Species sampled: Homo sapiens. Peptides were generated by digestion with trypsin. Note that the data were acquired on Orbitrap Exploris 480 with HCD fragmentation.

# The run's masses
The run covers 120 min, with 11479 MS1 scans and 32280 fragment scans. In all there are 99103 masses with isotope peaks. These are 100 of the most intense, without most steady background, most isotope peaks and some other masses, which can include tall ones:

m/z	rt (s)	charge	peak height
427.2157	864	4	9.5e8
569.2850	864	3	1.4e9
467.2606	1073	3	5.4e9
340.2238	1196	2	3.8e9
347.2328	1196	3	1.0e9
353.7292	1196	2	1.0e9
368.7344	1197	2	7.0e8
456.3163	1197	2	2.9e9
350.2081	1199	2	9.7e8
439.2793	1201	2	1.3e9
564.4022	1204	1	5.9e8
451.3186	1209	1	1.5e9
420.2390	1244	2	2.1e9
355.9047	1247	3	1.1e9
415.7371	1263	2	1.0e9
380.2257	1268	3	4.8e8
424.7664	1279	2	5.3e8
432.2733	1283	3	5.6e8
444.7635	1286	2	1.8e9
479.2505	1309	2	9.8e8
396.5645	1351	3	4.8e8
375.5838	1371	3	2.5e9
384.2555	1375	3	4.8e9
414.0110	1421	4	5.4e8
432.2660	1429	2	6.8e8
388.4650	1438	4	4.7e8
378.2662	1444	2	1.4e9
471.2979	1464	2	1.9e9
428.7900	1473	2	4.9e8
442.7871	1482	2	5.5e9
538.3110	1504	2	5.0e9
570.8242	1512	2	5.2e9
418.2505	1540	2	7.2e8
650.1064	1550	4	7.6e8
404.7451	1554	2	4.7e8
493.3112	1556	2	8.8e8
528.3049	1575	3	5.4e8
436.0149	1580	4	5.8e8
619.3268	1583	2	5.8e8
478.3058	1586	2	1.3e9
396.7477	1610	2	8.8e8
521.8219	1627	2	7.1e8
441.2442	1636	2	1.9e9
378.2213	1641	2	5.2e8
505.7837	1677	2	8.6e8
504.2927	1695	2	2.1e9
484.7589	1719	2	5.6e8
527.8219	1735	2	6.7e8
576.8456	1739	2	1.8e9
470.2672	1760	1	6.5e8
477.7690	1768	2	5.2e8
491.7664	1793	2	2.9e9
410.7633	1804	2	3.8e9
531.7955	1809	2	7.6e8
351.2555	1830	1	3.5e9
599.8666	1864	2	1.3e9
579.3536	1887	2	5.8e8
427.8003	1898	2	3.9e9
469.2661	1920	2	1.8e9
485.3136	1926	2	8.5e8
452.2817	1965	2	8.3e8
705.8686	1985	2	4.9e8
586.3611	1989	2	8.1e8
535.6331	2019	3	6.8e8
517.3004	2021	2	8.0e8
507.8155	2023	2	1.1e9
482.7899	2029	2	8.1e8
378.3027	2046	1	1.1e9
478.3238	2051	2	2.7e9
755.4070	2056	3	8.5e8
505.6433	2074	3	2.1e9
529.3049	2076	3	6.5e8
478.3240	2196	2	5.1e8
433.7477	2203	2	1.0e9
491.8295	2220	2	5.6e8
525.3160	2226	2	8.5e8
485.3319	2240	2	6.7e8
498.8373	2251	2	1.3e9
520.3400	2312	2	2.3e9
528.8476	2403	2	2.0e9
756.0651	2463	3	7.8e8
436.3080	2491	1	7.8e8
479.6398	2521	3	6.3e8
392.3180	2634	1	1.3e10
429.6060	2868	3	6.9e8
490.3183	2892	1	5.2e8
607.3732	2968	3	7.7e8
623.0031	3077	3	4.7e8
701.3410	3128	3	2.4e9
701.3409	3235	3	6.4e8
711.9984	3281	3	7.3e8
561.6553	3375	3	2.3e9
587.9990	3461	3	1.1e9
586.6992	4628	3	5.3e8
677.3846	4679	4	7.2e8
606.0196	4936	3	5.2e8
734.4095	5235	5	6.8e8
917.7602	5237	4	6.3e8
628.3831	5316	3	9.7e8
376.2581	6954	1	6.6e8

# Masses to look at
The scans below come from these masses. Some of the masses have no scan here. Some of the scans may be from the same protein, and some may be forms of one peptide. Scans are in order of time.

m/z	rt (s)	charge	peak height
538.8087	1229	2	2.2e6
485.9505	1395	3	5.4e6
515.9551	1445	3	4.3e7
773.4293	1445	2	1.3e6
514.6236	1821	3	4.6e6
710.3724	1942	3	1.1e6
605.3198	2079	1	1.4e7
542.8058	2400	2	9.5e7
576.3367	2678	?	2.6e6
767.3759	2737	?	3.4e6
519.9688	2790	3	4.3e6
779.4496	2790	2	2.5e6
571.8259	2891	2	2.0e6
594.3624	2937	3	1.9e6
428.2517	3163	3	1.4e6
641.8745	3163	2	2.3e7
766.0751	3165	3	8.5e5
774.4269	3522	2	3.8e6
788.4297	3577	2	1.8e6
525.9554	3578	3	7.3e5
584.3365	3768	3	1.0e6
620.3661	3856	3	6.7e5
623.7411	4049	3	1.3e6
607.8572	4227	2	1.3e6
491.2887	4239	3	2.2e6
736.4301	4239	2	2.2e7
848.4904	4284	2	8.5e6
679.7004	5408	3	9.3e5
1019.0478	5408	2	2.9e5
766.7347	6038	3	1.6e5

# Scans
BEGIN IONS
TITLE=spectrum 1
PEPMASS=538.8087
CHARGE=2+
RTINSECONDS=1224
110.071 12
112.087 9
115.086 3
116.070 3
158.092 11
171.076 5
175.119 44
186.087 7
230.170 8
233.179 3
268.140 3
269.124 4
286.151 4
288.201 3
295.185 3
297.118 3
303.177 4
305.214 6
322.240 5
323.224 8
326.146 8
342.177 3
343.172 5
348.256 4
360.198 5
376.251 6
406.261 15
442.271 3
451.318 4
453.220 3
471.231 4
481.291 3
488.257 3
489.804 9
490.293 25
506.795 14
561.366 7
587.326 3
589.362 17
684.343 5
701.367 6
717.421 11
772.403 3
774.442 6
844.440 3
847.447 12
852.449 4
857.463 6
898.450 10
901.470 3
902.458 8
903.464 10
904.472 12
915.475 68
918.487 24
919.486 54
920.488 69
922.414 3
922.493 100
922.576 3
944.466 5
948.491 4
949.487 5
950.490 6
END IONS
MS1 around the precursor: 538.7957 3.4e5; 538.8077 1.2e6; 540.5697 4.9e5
Annotation: 175.119 is y1 | 490.293 is b2 | 589.362 is b3 | 158.092 is y1-NH3 | 717.421 is b4 | 112.087 is imm R-NH3 | 561.366 is a3 | 305.214 is tag ion | 701.367 is y6 | 376.251 is b1 | 774.442 is b5 | 343.172 is y3-NH3 | 360.198 is y3 | 684.343 is y6-NH3 | 286.151 is y2-NH3 | 348.256 is a1 | 471.231 is y4-NH3 | 303.177 is y2 | 587.326 is y5 | 488.257 is y4 | 342.177 is NVQ internal
Sequence: [+304.2071]-ANVQGQR
Estimated probability: 99%
Other contenders: none in contention
From: Laminin subunit alpha-2 (LAMA2, P24043)

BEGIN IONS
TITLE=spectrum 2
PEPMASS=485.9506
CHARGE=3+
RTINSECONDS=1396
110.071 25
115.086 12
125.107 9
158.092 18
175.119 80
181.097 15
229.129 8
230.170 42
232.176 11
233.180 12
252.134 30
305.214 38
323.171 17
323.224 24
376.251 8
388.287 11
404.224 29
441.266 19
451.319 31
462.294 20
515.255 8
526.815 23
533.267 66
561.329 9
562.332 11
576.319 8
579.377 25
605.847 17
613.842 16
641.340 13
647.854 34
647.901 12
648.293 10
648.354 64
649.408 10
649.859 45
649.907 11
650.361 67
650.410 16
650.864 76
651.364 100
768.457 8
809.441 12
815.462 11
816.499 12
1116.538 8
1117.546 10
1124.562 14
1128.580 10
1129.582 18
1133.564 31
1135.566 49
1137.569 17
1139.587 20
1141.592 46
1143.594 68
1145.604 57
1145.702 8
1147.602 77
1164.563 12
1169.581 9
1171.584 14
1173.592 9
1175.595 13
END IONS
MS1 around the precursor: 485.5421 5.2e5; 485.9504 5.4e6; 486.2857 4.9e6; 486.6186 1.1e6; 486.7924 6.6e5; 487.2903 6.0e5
Annotation: 175.119 is y1 | 533.267 is y5 | 305.214 is tag ion | 404.224 is y4 | 526.815 is b4++ | 462.294 is b3++ | 158.092 is y1-NH3 | 605.847 is b6++ | 562.332 is b5++ | 648.293 is y6 | 515.255 is y5-H2O | 229.129 is y2-NH3 | 376.251 is b1
Sequence: [+304.2071]-AK[+304.2071]DEASAR
Estimated probability: 99%
Other contenders: none in contention
From: Alpha-1-syntrophin (SNTA1, Q13424)

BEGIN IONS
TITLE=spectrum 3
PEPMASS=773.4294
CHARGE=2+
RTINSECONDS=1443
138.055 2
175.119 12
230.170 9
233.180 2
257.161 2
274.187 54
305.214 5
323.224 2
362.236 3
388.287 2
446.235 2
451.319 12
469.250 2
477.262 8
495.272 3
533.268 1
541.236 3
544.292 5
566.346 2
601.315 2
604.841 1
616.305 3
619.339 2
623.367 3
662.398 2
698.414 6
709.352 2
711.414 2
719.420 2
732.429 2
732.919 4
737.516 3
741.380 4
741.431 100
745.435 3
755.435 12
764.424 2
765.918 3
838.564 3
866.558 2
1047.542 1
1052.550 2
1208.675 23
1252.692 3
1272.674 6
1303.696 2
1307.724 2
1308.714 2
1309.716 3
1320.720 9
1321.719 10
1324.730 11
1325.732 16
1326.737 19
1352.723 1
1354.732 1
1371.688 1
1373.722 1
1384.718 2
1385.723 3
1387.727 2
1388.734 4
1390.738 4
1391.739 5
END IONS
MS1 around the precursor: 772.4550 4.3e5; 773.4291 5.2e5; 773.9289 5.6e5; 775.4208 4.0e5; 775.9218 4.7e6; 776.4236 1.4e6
Annotation: 741.431 is parent-CH4SO++ | 274.187 is y2 | 1208.675 is b6-CH4SO | 175.119 is y1 | 1272.674 is b6 | 305.214 is tag ion | 838.564 is a2 | 737.516 is b1 | 616.305 is y6-CH4SO | 866.558 is b2 | 257.161 is y2-NH3 | 764.424 is parent-H2O++ | 446.235 is y4 | 533.268 is y5
Sequence: [+304.2071]-K[+304.2071]EM[+15.9949]SGDVR
Estimated probability: 99%
Other contenders: none in contention
From: Annexin A6 (ANXA6, P08133)

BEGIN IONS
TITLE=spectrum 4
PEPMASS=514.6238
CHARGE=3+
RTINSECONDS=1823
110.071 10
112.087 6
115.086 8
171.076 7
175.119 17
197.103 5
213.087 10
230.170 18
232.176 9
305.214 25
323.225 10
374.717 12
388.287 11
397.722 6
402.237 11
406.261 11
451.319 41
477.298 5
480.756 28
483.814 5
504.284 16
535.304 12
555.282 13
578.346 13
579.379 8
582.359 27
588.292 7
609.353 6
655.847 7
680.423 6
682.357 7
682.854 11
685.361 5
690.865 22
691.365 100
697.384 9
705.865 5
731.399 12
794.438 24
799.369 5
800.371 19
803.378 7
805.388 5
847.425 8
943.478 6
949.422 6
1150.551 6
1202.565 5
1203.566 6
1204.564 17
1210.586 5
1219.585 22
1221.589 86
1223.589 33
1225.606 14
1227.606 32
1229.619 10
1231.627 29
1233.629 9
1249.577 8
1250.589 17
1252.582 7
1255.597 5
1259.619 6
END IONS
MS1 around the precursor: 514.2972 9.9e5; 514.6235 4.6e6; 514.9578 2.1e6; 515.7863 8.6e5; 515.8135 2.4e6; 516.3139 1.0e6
Annotation: 451.319 is y1 | 480.756 is b6++ | 582.359 is y2 | 305.214 is tag ion | 794.438 is y4 | 504.284 is y6++ | 374.717 is b4++ | 731.399 is b4-NH3 | 535.304 is b2 | 406.261 is b1 | 697.384 is y3 | 112.087 is imm R-NH3 | 397.722 is y4++ | 943.478 is b6-NH3
Sequence: [+304.2071]-TEGRPDMK[+304.2071]
Estimated probability: 99%
Other contenders: none in contention
From: Apolipoprotein M (APOM, O95445)

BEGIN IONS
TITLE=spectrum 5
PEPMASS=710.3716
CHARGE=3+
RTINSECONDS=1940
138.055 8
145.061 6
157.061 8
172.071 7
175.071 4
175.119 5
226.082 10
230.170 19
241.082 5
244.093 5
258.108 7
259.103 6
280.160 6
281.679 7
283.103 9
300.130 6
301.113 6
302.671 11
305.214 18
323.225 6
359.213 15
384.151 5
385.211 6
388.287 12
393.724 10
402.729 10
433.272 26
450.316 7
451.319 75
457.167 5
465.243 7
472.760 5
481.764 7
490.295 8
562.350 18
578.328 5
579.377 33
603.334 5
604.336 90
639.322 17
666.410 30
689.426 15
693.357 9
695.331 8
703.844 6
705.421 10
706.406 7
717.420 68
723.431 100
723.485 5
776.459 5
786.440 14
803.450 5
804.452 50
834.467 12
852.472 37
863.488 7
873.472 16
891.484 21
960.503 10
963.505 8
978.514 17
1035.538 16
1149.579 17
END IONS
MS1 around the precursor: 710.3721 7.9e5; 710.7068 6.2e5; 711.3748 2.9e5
Annotation: 723.431 is y4 | 604.336 is b3 | 451.319 is y1 | 717.420 is b4 | 804.452 is b5 | 852.472 is y5 | 579.377 is y2 | 666.410 is y3 | 433.272 is b1 | 891.484 is b6 | 562.350 is y2-NH3 | 305.214 is tag ion | 978.514 is b7 | 1149.579 is b9 | 1035.538 is b8 | 873.472 is b6-H2O | 689.426 is a4 | 786.440 is b5-H2O | 834.467 is y5-H2O | 705.421 is y4-H2O | 960.503 is b7-H2O | 490.295 is b2 | 157.061 is SS-H2O internal | 963.505 is y6-NH3 | 172.071 is GN internal | 281.679 is y2-NH3++ | 706.406 is y4-NH3 | 258.108 is QE internal | 863.488 is a6 | 481.764 is y6-H2O++ | 259.103 is SGN internal | 145.061 is SG internal | 300.130 is GNQ internal | 776.459 is a5 | 175.071 is SS internal
Sequence: [+304.2071]-QGNLSSSGNQEGSQK[+304.2071]
Estimated probability: 99%
Other contenders: none in contention
From: Filaggrin-2 (FLG2, Q5D862), a common contaminant

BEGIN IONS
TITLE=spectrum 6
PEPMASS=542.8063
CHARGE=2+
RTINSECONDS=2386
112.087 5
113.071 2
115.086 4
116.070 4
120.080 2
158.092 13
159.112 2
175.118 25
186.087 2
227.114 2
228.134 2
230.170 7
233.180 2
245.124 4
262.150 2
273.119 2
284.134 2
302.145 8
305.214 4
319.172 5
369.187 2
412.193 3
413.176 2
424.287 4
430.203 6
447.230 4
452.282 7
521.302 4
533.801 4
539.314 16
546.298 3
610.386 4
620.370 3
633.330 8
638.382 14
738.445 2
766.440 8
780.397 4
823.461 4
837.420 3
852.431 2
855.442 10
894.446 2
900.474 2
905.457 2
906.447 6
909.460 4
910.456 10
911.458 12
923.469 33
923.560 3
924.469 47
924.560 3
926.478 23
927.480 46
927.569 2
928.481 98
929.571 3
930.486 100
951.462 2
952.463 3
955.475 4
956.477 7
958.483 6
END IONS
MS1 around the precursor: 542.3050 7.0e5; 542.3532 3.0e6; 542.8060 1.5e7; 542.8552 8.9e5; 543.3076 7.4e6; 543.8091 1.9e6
Annotation: 175.118 is y1 | 539.314 is b2 | 638.382 is b3 | 158.092 is y1-NH3 | 766.440 is b4 | 633.330 is y6 | 302.145 is y3-NH3 | 452.282 is b1 | 430.203 is y4-NH3 | 112.087 is imm R-NH3 | 319.172 is y3 | 610.386 is a3 | 245.124 is y2-NH3 | 823.461 is b5 | 305.214 is tag ion | 521.302 is b2-H2O | 447.230 is y4 | 533.801 is parent-H2O++ | 424.287 is a1 | 546.298 is y5 | 620.370 is b3-H2O | 120.080 is imm F | 262.150 is y2 | 273.119 is QGS internal | 738.445 is a4
Sequence: [+304.2071]-FSVQGSR
Estimated probability: 99%
Other contenders: none in contention
From: Amine oxidase [copper-containing] 3 (AOC3, Q16853)

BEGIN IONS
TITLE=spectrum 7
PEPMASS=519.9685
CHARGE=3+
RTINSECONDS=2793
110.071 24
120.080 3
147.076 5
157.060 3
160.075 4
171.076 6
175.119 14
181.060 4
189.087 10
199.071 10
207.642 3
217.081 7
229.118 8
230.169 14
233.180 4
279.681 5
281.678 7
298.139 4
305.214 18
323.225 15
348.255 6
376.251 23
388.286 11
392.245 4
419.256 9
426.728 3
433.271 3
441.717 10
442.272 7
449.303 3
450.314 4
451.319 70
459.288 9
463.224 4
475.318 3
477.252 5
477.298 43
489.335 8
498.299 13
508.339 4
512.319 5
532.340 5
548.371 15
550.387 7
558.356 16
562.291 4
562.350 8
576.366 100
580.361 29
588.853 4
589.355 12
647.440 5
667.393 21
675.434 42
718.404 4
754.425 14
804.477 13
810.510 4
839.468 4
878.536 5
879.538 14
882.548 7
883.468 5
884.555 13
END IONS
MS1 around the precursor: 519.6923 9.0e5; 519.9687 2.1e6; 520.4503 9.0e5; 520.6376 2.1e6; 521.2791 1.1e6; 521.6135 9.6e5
Annotation: 576.366 is b3 | 451.319 is y1 | 477.298 is b2 | 675.434 is b4 | 580.361 is y2 | 376.251 is b1 | 667.393 is y3 | 305.214 is tag ion | 558.356 is b3-H2O | 548.371 is a3 | 754.425 is y4 | 804.477 is b5 | 199.071 is ES-H2O internal | 189.087 is ES-CO internal | 459.288 is b2-H2O | 229.118 is VE internal | 562.350 is y2-H2O | 281.678 is y2-H2O++ | 217.081 is ES internal | 348.255 is a1 | 647.440 is a4 | 883.468 is y5 | 449.303 is a2
Sequence: [+304.2071]-ATVVESSEK[+304.2071]
Estimated probability: 98%
Other contenders: none in contention
From: 14-3-3 protein gamma (YWHAG, P61981)

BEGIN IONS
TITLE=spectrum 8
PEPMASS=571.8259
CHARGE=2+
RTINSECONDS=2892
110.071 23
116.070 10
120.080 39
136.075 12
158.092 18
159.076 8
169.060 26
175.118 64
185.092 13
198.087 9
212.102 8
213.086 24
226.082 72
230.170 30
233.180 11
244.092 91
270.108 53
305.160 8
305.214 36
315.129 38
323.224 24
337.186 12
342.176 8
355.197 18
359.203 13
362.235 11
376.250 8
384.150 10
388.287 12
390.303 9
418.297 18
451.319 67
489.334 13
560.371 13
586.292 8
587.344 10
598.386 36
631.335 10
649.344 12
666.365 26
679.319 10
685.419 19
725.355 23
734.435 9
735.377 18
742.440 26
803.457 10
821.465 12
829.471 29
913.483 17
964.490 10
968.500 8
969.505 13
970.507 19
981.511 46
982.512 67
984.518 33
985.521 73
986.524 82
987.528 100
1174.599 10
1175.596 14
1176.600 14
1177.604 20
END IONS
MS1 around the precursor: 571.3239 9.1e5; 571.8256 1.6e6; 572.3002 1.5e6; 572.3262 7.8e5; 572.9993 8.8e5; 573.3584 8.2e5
Annotation: 175.118 is y1 | 120.080 is imm F | 305.214 is tag ion | 725.355 is y7 | 418.297 is b1 | 158.092 is y1-NH3 | 560.371 is b3 | 489.334 is b2 | 821.465 is b6 | 803.457 is b6-H2O | 390.303 is a1 | 734.435 is b5 | 305.160 is y2-NH3
Sequence: [+304.2071]-IAASSSFR
Estimated probability: 90%
Other contenders: none in contention
From: Endophilin-A2 (SH3GL1, Q99961)

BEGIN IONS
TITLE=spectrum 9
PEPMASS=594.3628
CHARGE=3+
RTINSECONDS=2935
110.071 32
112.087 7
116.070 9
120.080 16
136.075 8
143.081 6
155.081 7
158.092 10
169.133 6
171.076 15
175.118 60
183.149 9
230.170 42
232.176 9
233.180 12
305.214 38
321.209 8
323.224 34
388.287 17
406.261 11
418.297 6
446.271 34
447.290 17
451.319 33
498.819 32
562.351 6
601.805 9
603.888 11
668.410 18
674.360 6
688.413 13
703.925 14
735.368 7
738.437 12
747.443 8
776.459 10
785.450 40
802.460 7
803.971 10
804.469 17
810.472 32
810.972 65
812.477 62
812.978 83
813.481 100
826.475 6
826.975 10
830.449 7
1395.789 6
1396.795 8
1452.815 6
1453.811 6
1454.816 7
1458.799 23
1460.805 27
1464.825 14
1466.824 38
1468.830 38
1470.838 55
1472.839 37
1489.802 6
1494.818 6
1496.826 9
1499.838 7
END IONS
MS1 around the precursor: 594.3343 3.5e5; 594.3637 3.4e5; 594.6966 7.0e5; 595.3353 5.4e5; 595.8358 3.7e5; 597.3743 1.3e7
Annotation: 175.118 is y1 | 785.450 is y7 | 305.214 is tag ion | 446.271 is y4 | 498.819 is b4++ | 668.410 is b7++ | 703.925 is b8++ | 688.413 is y10++ | 738.437 is b9-H2O++ | 406.261 is b1 | 603.888 is b6++ | 158.092 is y1-NH3 | 747.443 is b9++ | 112.087 is imm R-NH3
Sequence: [+304.2071]-TTGK[+304.2071]PIEASIR
Estimated probability: 99%
Other contenders: none in contention
From: Annexin A6 (ANXA6, P08133)

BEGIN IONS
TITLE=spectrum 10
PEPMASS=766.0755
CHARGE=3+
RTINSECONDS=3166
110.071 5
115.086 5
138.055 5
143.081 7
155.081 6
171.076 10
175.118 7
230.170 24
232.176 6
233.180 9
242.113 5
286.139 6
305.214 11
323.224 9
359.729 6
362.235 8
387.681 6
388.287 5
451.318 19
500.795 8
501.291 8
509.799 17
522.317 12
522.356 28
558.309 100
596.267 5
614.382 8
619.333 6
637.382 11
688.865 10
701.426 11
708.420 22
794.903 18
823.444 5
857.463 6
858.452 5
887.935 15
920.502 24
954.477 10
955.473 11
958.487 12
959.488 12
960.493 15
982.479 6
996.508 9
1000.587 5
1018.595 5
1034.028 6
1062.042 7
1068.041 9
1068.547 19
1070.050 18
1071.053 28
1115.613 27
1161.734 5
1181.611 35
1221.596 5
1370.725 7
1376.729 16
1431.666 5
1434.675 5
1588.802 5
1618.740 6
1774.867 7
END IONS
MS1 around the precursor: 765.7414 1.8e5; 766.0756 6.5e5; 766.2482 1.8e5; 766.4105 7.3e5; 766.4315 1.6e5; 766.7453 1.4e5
Annotation: 558.309 is b8++ | 1181.611 is y8 | 522.356 is y2 | 1115.613 is b8 | 920.502 is y6 | 708.420 is y4 | 451.318 is y1 | 794.903 is b12++ | 1376.729 is b10 | 887.935 is b14++ | 959.488 is y15-NH3++ | 701.426 is b4-NH3 | 637.382 is y3 | 305.214 is tag ion | 688.865 is b10++ | 500.795 is b7++ | 362.235 is b1 | 1774.867 is b14 | 359.729 is b4++ | 823.444 is y5 | 1000.587 is b7 | 1588.802 is b12
Sequence: [+304.2071]-GTVRPANDFNPDADAK[+304.2071]
Estimated probability: 99%
Other contenders: none in contention
From: Annexin A6 (ANXA6, P08133)

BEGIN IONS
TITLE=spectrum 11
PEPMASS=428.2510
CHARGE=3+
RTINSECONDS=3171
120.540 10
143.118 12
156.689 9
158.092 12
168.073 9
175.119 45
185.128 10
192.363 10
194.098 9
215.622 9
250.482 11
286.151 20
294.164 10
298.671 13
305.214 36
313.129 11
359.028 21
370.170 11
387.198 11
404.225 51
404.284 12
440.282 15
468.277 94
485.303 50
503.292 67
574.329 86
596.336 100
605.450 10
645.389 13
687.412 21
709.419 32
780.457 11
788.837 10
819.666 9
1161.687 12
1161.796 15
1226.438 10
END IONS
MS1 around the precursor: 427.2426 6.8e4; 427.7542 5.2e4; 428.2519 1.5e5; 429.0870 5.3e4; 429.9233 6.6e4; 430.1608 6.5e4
Annotation: 596.336 is b2 | 468.277 is b1 | 574.329 is y5 | 503.292 is y4 | 404.225 is y3 | 175.119 is y1 | 305.214 is tag ion | 709.419 is b3 | 687.412 is y6 | 286.151 is y2-NH3 | 440.282 is a1 | 158.092 is y1-NH3 | 387.198 is y3-NH3 | 780.457 is b4 | 185.128 is LA internal
Sequence: [+304.2071]-YQLAVTQR
Estimated probability: 99%
Other contenders: none in contention
From: Amine oxidase [copper-containing] 3 (AOC3, Q16853)

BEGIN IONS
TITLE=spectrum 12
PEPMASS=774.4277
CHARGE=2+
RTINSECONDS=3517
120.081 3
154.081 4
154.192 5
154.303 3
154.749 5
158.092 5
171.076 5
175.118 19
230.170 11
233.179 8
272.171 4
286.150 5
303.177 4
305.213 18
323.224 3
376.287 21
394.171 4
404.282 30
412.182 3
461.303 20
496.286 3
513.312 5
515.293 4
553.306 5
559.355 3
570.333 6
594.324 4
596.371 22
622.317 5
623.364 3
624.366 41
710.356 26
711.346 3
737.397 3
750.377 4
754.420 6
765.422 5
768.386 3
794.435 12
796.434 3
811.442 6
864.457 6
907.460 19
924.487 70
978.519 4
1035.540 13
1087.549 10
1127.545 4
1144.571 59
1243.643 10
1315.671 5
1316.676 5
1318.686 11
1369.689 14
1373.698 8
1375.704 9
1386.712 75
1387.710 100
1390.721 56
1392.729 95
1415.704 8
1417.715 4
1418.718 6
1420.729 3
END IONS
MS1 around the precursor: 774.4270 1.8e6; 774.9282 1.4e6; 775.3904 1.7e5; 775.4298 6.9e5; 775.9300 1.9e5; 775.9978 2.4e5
Annotation: no assignments
Sequence: unknown

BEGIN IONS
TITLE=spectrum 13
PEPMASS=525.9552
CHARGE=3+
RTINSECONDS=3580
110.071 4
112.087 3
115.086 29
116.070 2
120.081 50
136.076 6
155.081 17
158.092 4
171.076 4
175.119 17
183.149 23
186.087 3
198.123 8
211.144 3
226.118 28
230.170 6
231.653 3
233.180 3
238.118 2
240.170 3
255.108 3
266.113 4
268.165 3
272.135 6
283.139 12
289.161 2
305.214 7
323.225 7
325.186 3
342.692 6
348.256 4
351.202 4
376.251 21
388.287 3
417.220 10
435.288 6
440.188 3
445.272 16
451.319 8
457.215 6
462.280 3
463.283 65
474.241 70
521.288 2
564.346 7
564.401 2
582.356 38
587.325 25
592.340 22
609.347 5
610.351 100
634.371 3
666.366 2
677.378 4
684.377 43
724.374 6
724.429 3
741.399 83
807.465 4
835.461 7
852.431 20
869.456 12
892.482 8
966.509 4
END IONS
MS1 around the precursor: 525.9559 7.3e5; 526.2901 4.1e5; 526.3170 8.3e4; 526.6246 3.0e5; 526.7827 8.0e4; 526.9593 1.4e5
Annotation: 610.351 is b3 | 741.399 is y8 | 474.241 is y5 | 463.283 is b2 | 120.081 is imm F | 684.377 is y7 | 582.356 is a3 | 226.118 is PQ internal | 587.325 is y6 | 183.149 is PI-CO internal | 592.340 is b3-H2O | 376.251 is b1 | 852.431 is y9-NH3 | 175.119 is y1 | 155.081 is GP internal | 445.272 is b2-H2O | 869.456 is y9 | 283.139 is PQG internal | 417.220 is y4 | 198.123 is PQ-CO internal | 892.482 is b6 | 835.461 is b5 | 305.214 is tag ion | 457.215 is y5-NH3 | 272.135 is y2-NH3 | 342.692 is y7++ | 724.374 is y8-NH3 | 435.288 is a2 | 966.509 is y10 | 158.092 is y1-NH3 | 348.256 is a1 | 807.465 is a5 | 186.087 is QG internal | 268.165 is GPI internal | 211.144 is PI internal | 325.186 is GPIG internal | 112.087 is imm R-NH3 | 289.161 is y2
Sequence: [+304.2071]-ASFPQGPIGGANR
Estimated probability: 99%
Other contenders: none in contention
From: Acyl-protein thioesterase 1 (LYPLA1, O75608)

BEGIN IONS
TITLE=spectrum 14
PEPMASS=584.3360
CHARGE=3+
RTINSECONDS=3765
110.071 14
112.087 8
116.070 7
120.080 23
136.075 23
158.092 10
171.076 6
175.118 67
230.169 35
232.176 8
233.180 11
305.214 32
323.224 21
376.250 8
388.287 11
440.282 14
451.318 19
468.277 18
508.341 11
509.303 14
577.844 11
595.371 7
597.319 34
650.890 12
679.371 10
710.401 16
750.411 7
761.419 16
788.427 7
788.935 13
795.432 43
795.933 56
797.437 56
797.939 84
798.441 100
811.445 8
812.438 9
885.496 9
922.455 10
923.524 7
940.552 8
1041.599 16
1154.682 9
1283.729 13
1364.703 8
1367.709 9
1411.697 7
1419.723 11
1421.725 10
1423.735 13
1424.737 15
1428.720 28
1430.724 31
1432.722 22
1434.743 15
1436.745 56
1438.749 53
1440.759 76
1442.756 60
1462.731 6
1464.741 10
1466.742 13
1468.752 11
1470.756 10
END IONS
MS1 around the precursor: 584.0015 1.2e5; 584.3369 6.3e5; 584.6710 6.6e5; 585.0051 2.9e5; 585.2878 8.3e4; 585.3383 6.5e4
Annotation: 175.118 is y1 | 597.319 is b2 | 305.214 is tag ion | 120.080 is imm F | 136.075 is imm Y | 468.277 is b1 | 710.401 is b3 | 1041.599 is y6 | 440.282 is a1 | 1283.729 is y8 | 650.890 is b6++ | 577.844 is y7++ | 158.092 is y1-NH3 | 1154.682 is y7 | 940.552 is y5 | 112.087 is imm R-NH3 | 811.445 is b4 | 923.524 is y5-NH3
Sequence: [+304.2071]-YELTGK[+304.2071]FER
Estimated probability: 99%
Other contenders: none in contention
From: Annexin A6 (ANXA6, P08133)

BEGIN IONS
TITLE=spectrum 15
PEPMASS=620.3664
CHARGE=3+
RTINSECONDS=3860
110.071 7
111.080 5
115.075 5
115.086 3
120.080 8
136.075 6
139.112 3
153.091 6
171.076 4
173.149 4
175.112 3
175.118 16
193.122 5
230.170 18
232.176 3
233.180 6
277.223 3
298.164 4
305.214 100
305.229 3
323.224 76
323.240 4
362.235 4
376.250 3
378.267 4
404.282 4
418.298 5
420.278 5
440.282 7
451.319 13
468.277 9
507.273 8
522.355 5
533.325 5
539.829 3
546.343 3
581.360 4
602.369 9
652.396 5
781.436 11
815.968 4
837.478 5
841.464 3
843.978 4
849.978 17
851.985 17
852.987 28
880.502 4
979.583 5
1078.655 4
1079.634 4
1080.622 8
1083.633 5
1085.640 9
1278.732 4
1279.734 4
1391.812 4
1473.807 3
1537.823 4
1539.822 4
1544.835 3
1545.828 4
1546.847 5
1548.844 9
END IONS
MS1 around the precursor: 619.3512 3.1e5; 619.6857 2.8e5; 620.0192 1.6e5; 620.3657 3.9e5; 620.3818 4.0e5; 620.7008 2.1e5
Annotation: 305.214 is tag ion | 175.118 is y1 | 781.436 is b4 | 468.277 is b1 | 440.282 is a1 | 136.075 is imm Y | 979.583 is y6 | 652.396 is b3 | 880.502 is b5 | 1279.734 is y9 M+1 | 1078.655 is y7 | 1278.732 is y9 | 1391.812 is y10 | 581.360 is b2 | 539.829 is y7++
Sequence: [+304.2071]-YLAEVATGE[+14.0157]K[+304.2071]R
Estimated probability: 35%
Other contenders: another sequence or form (prob. 65%)
From: 14-3-3 protein gamma (YWHAG, P61981), if the peptide is right

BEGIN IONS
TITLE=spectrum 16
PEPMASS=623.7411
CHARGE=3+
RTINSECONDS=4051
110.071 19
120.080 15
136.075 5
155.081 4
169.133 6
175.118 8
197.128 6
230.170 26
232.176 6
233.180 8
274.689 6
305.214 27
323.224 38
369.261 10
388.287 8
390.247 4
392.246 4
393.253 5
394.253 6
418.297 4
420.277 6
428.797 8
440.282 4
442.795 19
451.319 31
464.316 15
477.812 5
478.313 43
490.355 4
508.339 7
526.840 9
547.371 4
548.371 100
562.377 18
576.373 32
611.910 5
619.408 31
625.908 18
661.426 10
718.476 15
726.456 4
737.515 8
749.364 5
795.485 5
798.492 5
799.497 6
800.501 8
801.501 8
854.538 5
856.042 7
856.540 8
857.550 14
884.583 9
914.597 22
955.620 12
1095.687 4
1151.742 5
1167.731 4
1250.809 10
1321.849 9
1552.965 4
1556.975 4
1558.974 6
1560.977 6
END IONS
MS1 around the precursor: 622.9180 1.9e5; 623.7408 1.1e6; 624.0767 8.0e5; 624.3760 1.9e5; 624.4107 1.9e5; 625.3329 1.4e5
Annotation: 548.371 is y2 | 478.313 is b3++ | 576.373 is b5++ | 451.319 is y1 | 619.408 is y3 | 305.214 is tag ion | 914.597 is y6 | 442.795 is b2++ | 625.908 is b6++ | 120.080 is imm F | 718.476 is y4 | 955.620 is b3 | 661.426 is b7++ | 369.261 is b1++ | 1250.809 is b6 | 1321.849 is b7 | 884.583 is b2 | 526.840 is b4++ | 737.515 is b1 | 169.133 is PV-CO internal | 197.128 is PV internal | 274.689 is y2++ | 1151.742 is b5
Sequence: [+304.2071]-K[+304.2071]FAPVVAPK[+304.2071]
Estimated probability: 99%
Other contenders: none in contention
From: Lipoma-preferred partner (LPP, Q93052)

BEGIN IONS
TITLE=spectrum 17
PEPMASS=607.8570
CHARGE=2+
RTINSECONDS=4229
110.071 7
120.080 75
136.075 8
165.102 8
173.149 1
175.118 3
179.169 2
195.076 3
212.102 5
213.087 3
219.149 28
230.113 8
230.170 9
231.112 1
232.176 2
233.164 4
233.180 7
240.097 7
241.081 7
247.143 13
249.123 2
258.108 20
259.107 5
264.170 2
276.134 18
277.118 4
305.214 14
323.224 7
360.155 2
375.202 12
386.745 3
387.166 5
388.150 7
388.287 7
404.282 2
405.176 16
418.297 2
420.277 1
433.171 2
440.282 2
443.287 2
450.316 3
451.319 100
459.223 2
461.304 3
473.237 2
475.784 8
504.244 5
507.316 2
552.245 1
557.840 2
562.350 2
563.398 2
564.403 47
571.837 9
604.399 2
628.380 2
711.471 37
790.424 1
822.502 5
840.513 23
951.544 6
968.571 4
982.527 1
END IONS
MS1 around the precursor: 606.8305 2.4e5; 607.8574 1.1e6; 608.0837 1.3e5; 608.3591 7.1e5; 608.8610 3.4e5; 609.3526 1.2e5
Annotation: 451.319 is y1 | 120.080 is imm F | 564.403 is y2 | 711.471 is y3 | 219.149 is a2 | 840.513 is y4 | 258.108 is QE internal | 276.134 is FQ internal | 405.176 is FQE internal | 305.214 is tag ion | 247.143 is b2 | 375.202 is b3 | 230.113 is QE-CO internal | 475.784 is y5-H2O++ | 240.097 is QE-H2O internal | 951.544 is y5-NH3 | 822.502 is y4-H2O | 259.107 is EF-H2O internal | 387.166 is FQE-H2O internal | 504.244 is b4 | 277.118 is EF internal | 968.571 is y5 | 249.123 is EF-CO internal | 552.245 is FQEF internal
Sequence: VFQEFIK[+304.2071]
Estimated probability: 98%
Other contenders: none in contention
From: Annexin A6 (ANXA6, P08133)

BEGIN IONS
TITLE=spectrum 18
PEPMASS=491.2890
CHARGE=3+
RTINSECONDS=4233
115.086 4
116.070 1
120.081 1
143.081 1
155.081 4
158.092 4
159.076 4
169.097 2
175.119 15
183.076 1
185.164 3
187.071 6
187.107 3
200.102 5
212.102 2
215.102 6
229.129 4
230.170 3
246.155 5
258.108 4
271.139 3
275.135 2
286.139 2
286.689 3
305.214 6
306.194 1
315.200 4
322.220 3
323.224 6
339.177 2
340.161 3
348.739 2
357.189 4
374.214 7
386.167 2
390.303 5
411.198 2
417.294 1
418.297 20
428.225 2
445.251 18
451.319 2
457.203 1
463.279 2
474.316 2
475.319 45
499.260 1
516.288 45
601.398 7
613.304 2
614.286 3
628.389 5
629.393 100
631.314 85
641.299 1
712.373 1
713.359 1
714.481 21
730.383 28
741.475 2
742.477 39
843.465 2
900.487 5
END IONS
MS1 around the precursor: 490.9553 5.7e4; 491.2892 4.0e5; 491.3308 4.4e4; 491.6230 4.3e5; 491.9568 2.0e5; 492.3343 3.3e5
Annotation: 629.393 is b4 | 631.314 is y6 | 516.288 is y5 | 475.319 is b2 | 742.477 is b5 | 730.383 is y7 | 714.481 is a5 | 418.297 is b1 | 445.251 is y4 | 175.119 is y1 | 601.398 is a4 | 374.214 is y3 | 305.214 is tag ion | 215.102 is VD internal | 187.071 is DA internal | 390.303 is a1 | 246.155 is y2 | 200.102 is AQ internal | 900.487 is y9 | 158.092 is y1-NH3 | 159.076 is DA-CO internal | 115.086 is AA-CO internal | 258.108 is DAA internal | 229.129 is y2-NH3 | 357.189 is y3-NH3 | 155.081 is GP internal | 187.107 is VD-CO internal | 614.286 is y6-NH3 | 271.139 is AAQ internal | 843.465 is y8 | 613.304 is y6-H2O | 286.139 is VDA internal | 212.102 is GPG internal | 428.225 is y4-NH3 | 386.167 is DAAQ internal | 499.260 is y5-NH3 | 712.373 is y7-H2O | 143.081 is AA internal | 713.359 is y7-NH3
Sequence: [+304.2071]-LGPGLVDAAQAR
Estimated probability: 99%
Other contenders: none in contention
From: Amine oxidase [copper-containing] 3 (AOC3, Q16853)

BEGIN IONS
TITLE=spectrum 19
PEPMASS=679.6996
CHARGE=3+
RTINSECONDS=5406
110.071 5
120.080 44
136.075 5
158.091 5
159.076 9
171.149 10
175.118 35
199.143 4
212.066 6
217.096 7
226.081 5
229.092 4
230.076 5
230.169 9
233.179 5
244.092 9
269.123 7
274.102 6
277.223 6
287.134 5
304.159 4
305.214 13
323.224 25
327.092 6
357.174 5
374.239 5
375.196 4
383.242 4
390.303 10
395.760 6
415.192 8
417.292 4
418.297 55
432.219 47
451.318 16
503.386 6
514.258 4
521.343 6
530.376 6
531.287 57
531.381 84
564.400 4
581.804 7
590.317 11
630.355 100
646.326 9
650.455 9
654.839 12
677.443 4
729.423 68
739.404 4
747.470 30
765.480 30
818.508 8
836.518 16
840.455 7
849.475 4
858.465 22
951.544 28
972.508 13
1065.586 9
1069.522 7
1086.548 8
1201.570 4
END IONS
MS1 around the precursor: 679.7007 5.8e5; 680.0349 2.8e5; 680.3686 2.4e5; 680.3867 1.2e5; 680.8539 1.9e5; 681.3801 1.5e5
Annotation: 630.355 is y6 | 531.381 is b2 | 729.423 is y7 | 531.287 is y5 | 418.297 is b1 | 432.219 is y4 | 120.080 is imm F | 175.118 is y1 | 765.480 is b4 | 747.470 is b4-H2O | 951.544 is b6 | 858.465 is y8 | 836.518 is b5 | 305.214 is tag ion | 972.508 is y9 | 390.303 is a1 | 171.149 is VV-CO internal | 244.092 is NE internal | 1065.586 is b7 | 650.455 is a3 | 159.076 is SA internal | 1086.548 is y10 | 818.508 is b5-H2O | 415.192 is y4-NH3 | 840.455 is y8-H2O | 1069.522 is y10-NH3 | 274.102 is SAD internal | 503.386 is a2 | 287.134 is y2-NH3 | 158.091 is y1-NH3 | 230.076 is DN internal | 357.174 is VGAE internal | 226.081 is NE-H2O internal | 199.143 is VV internal | 514.258 is y5-NH3 | 1201.570 is y11 | 229.092 is NN internal | 304.159 is y2 | 375.196 is y3
Sequence: [+304.2071]-LLFSADNNEVVVGAER
Estimated probability: 99%
Other contenders: none in contention
From: Delta-sarcoglycan (SGCD, Q92629)

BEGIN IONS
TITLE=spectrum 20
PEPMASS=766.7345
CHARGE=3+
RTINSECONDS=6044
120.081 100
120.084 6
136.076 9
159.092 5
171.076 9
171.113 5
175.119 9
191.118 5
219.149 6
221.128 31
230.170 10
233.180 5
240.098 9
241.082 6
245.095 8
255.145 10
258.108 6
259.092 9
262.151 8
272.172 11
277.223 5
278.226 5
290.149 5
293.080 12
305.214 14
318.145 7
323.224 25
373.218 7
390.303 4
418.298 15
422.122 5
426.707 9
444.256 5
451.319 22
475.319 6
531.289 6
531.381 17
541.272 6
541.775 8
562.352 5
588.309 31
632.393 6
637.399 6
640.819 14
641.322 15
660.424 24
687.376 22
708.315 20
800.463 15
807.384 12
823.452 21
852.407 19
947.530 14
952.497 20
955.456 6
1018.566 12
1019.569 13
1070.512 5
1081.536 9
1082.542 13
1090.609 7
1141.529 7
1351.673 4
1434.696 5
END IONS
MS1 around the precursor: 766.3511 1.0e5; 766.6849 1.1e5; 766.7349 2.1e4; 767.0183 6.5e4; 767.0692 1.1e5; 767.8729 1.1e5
Annotation: 120.081 is imm F | 588.309 is y6 | 660.424 is b3 | 687.376 is y7 | 823.452 is b4 | 952.497 is b5 | 531.381 is b2 | 418.298 is b1 | 800.463 is y8 | 947.530 is y9 | 305.214 is tag ion | 1019.569 is y10 M+1 | 1018.566 is y10 | 293.080 is EM[+31.9898] internal | 272.172 is y2 | 255.145 is y2-NH3 | 175.119 is y1 | 1081.536 is b6 | 259.092 is EE internal | 240.098 is EQ-H2O internal | 373.218 is y3 | 241.082 is EE-H2O internal | 531.289 is y5 | 258.108 is EQ internal | 290.149 is AAF internal | 444.256 is y4 | 422.122 is EM[+31.9898]E internal | 390.303 is a1 | 1351.673 is b9
Sequence: [+304.2071]-LLEM[+31.9898]EEQAAFLVGSATPR
Estimated probability: 90%
Other contenders: none in contention
From: Amine oxidase [copper-containing] 3 (AOC3, Q16853)

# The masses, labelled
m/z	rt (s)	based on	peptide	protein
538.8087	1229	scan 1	[+304.2071]-ANVQGQR	LAMA2
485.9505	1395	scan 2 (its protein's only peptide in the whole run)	[+304.2071]-AK[+304.2071]DEASAR	SNTA1 (rests on one peptide)
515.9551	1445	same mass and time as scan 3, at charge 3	[+304.2071]-K[+304.2071]EM[+15.9949]SGDVR	ANXA6
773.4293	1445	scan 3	[+304.2071]-K[+304.2071]EM[+15.9949]SGDVR	ANXA6
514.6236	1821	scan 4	[+304.2071]-TEGRPDMK[+304.2071]	APOM
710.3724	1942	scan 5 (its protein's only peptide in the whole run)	[+304.2071]-QGNLSSSGNQEGSQK[+304.2071]	FLG2, a contaminant (rests on one peptide)
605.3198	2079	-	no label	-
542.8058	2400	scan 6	[+304.2071]-FSVQGSR	AOC3
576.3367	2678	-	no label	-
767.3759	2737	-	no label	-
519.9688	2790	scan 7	[+304.2071]-ATVVESSEK[+304.2071]	YWHAG
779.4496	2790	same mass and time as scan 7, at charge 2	[+304.2071]-ATVVESSEK[+304.2071]	YWHAG
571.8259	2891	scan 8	[+304.2071]-IAASSSFR	SH3GL1
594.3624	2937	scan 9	[+304.2071]-TTGK[+304.2071]PIEASIR	ANXA6
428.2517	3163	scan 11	[+304.2071]-YQLAVTQR	AOC3
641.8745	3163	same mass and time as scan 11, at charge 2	[+304.2071]-YQLAVTQR	AOC3
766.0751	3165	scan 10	[+304.2071]-GTVRPANDFNPDADAK[+304.2071]	ANXA6
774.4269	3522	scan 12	no label	-
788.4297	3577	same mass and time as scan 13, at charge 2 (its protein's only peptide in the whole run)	[+304.2071]-ASFPQGPIGGANR	LYPLA1 (rests on one peptide)
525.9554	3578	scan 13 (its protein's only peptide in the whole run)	[+304.2071]-ASFPQGPIGGANR	LYPLA1 (rests on one peptide)
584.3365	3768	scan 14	[+304.2071]-YELTGK[+304.2071]FER	ANXA6
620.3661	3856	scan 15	[+304.2071]-YLAEVATGE[+14.0157]K[+304.2071]R (only a guess)	YWHAG, if the peptide is right
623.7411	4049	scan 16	[+304.2071]-K[+304.2071]FAPVVAPK[+304.2071]	LPP
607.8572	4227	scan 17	VFQEFIK[+304.2071]	ANXA6
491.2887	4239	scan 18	[+304.2071]-LGPGLVDAAQAR	AOC3
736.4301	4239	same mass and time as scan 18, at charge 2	[+304.2071]-LGPGLVDAAQAR	AOC3
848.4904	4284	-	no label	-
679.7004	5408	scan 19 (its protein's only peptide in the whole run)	[+304.2071]-LLFSADNNEVVVGAER	SGCD (rests on one peptide)
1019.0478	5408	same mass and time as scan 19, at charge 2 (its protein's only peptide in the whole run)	[+304.2071]-LLFSADNNEVVVGAER	SGCD (rests on one peptide)
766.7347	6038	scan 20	[+304.2071]-LLEM[+31.9898]EEQAAFLVGSATPR	AOC3

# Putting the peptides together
- Scans 3, 9, 10, 14 and 17: 5 peptides of Annexin A6 (ANXA6, P08133). These scans cover residues 76-84, 221-231, 355-370, 562-568 and 580-587 of its 673 residues.
- Scans 6, 11, 18 and 20: 4 peptides of Amine oxidase [copper-containing] 3 (AOC3, Q16853). These scans cover residues 79-90, 323-329, 568-585 and 630-637 of its 763 residues.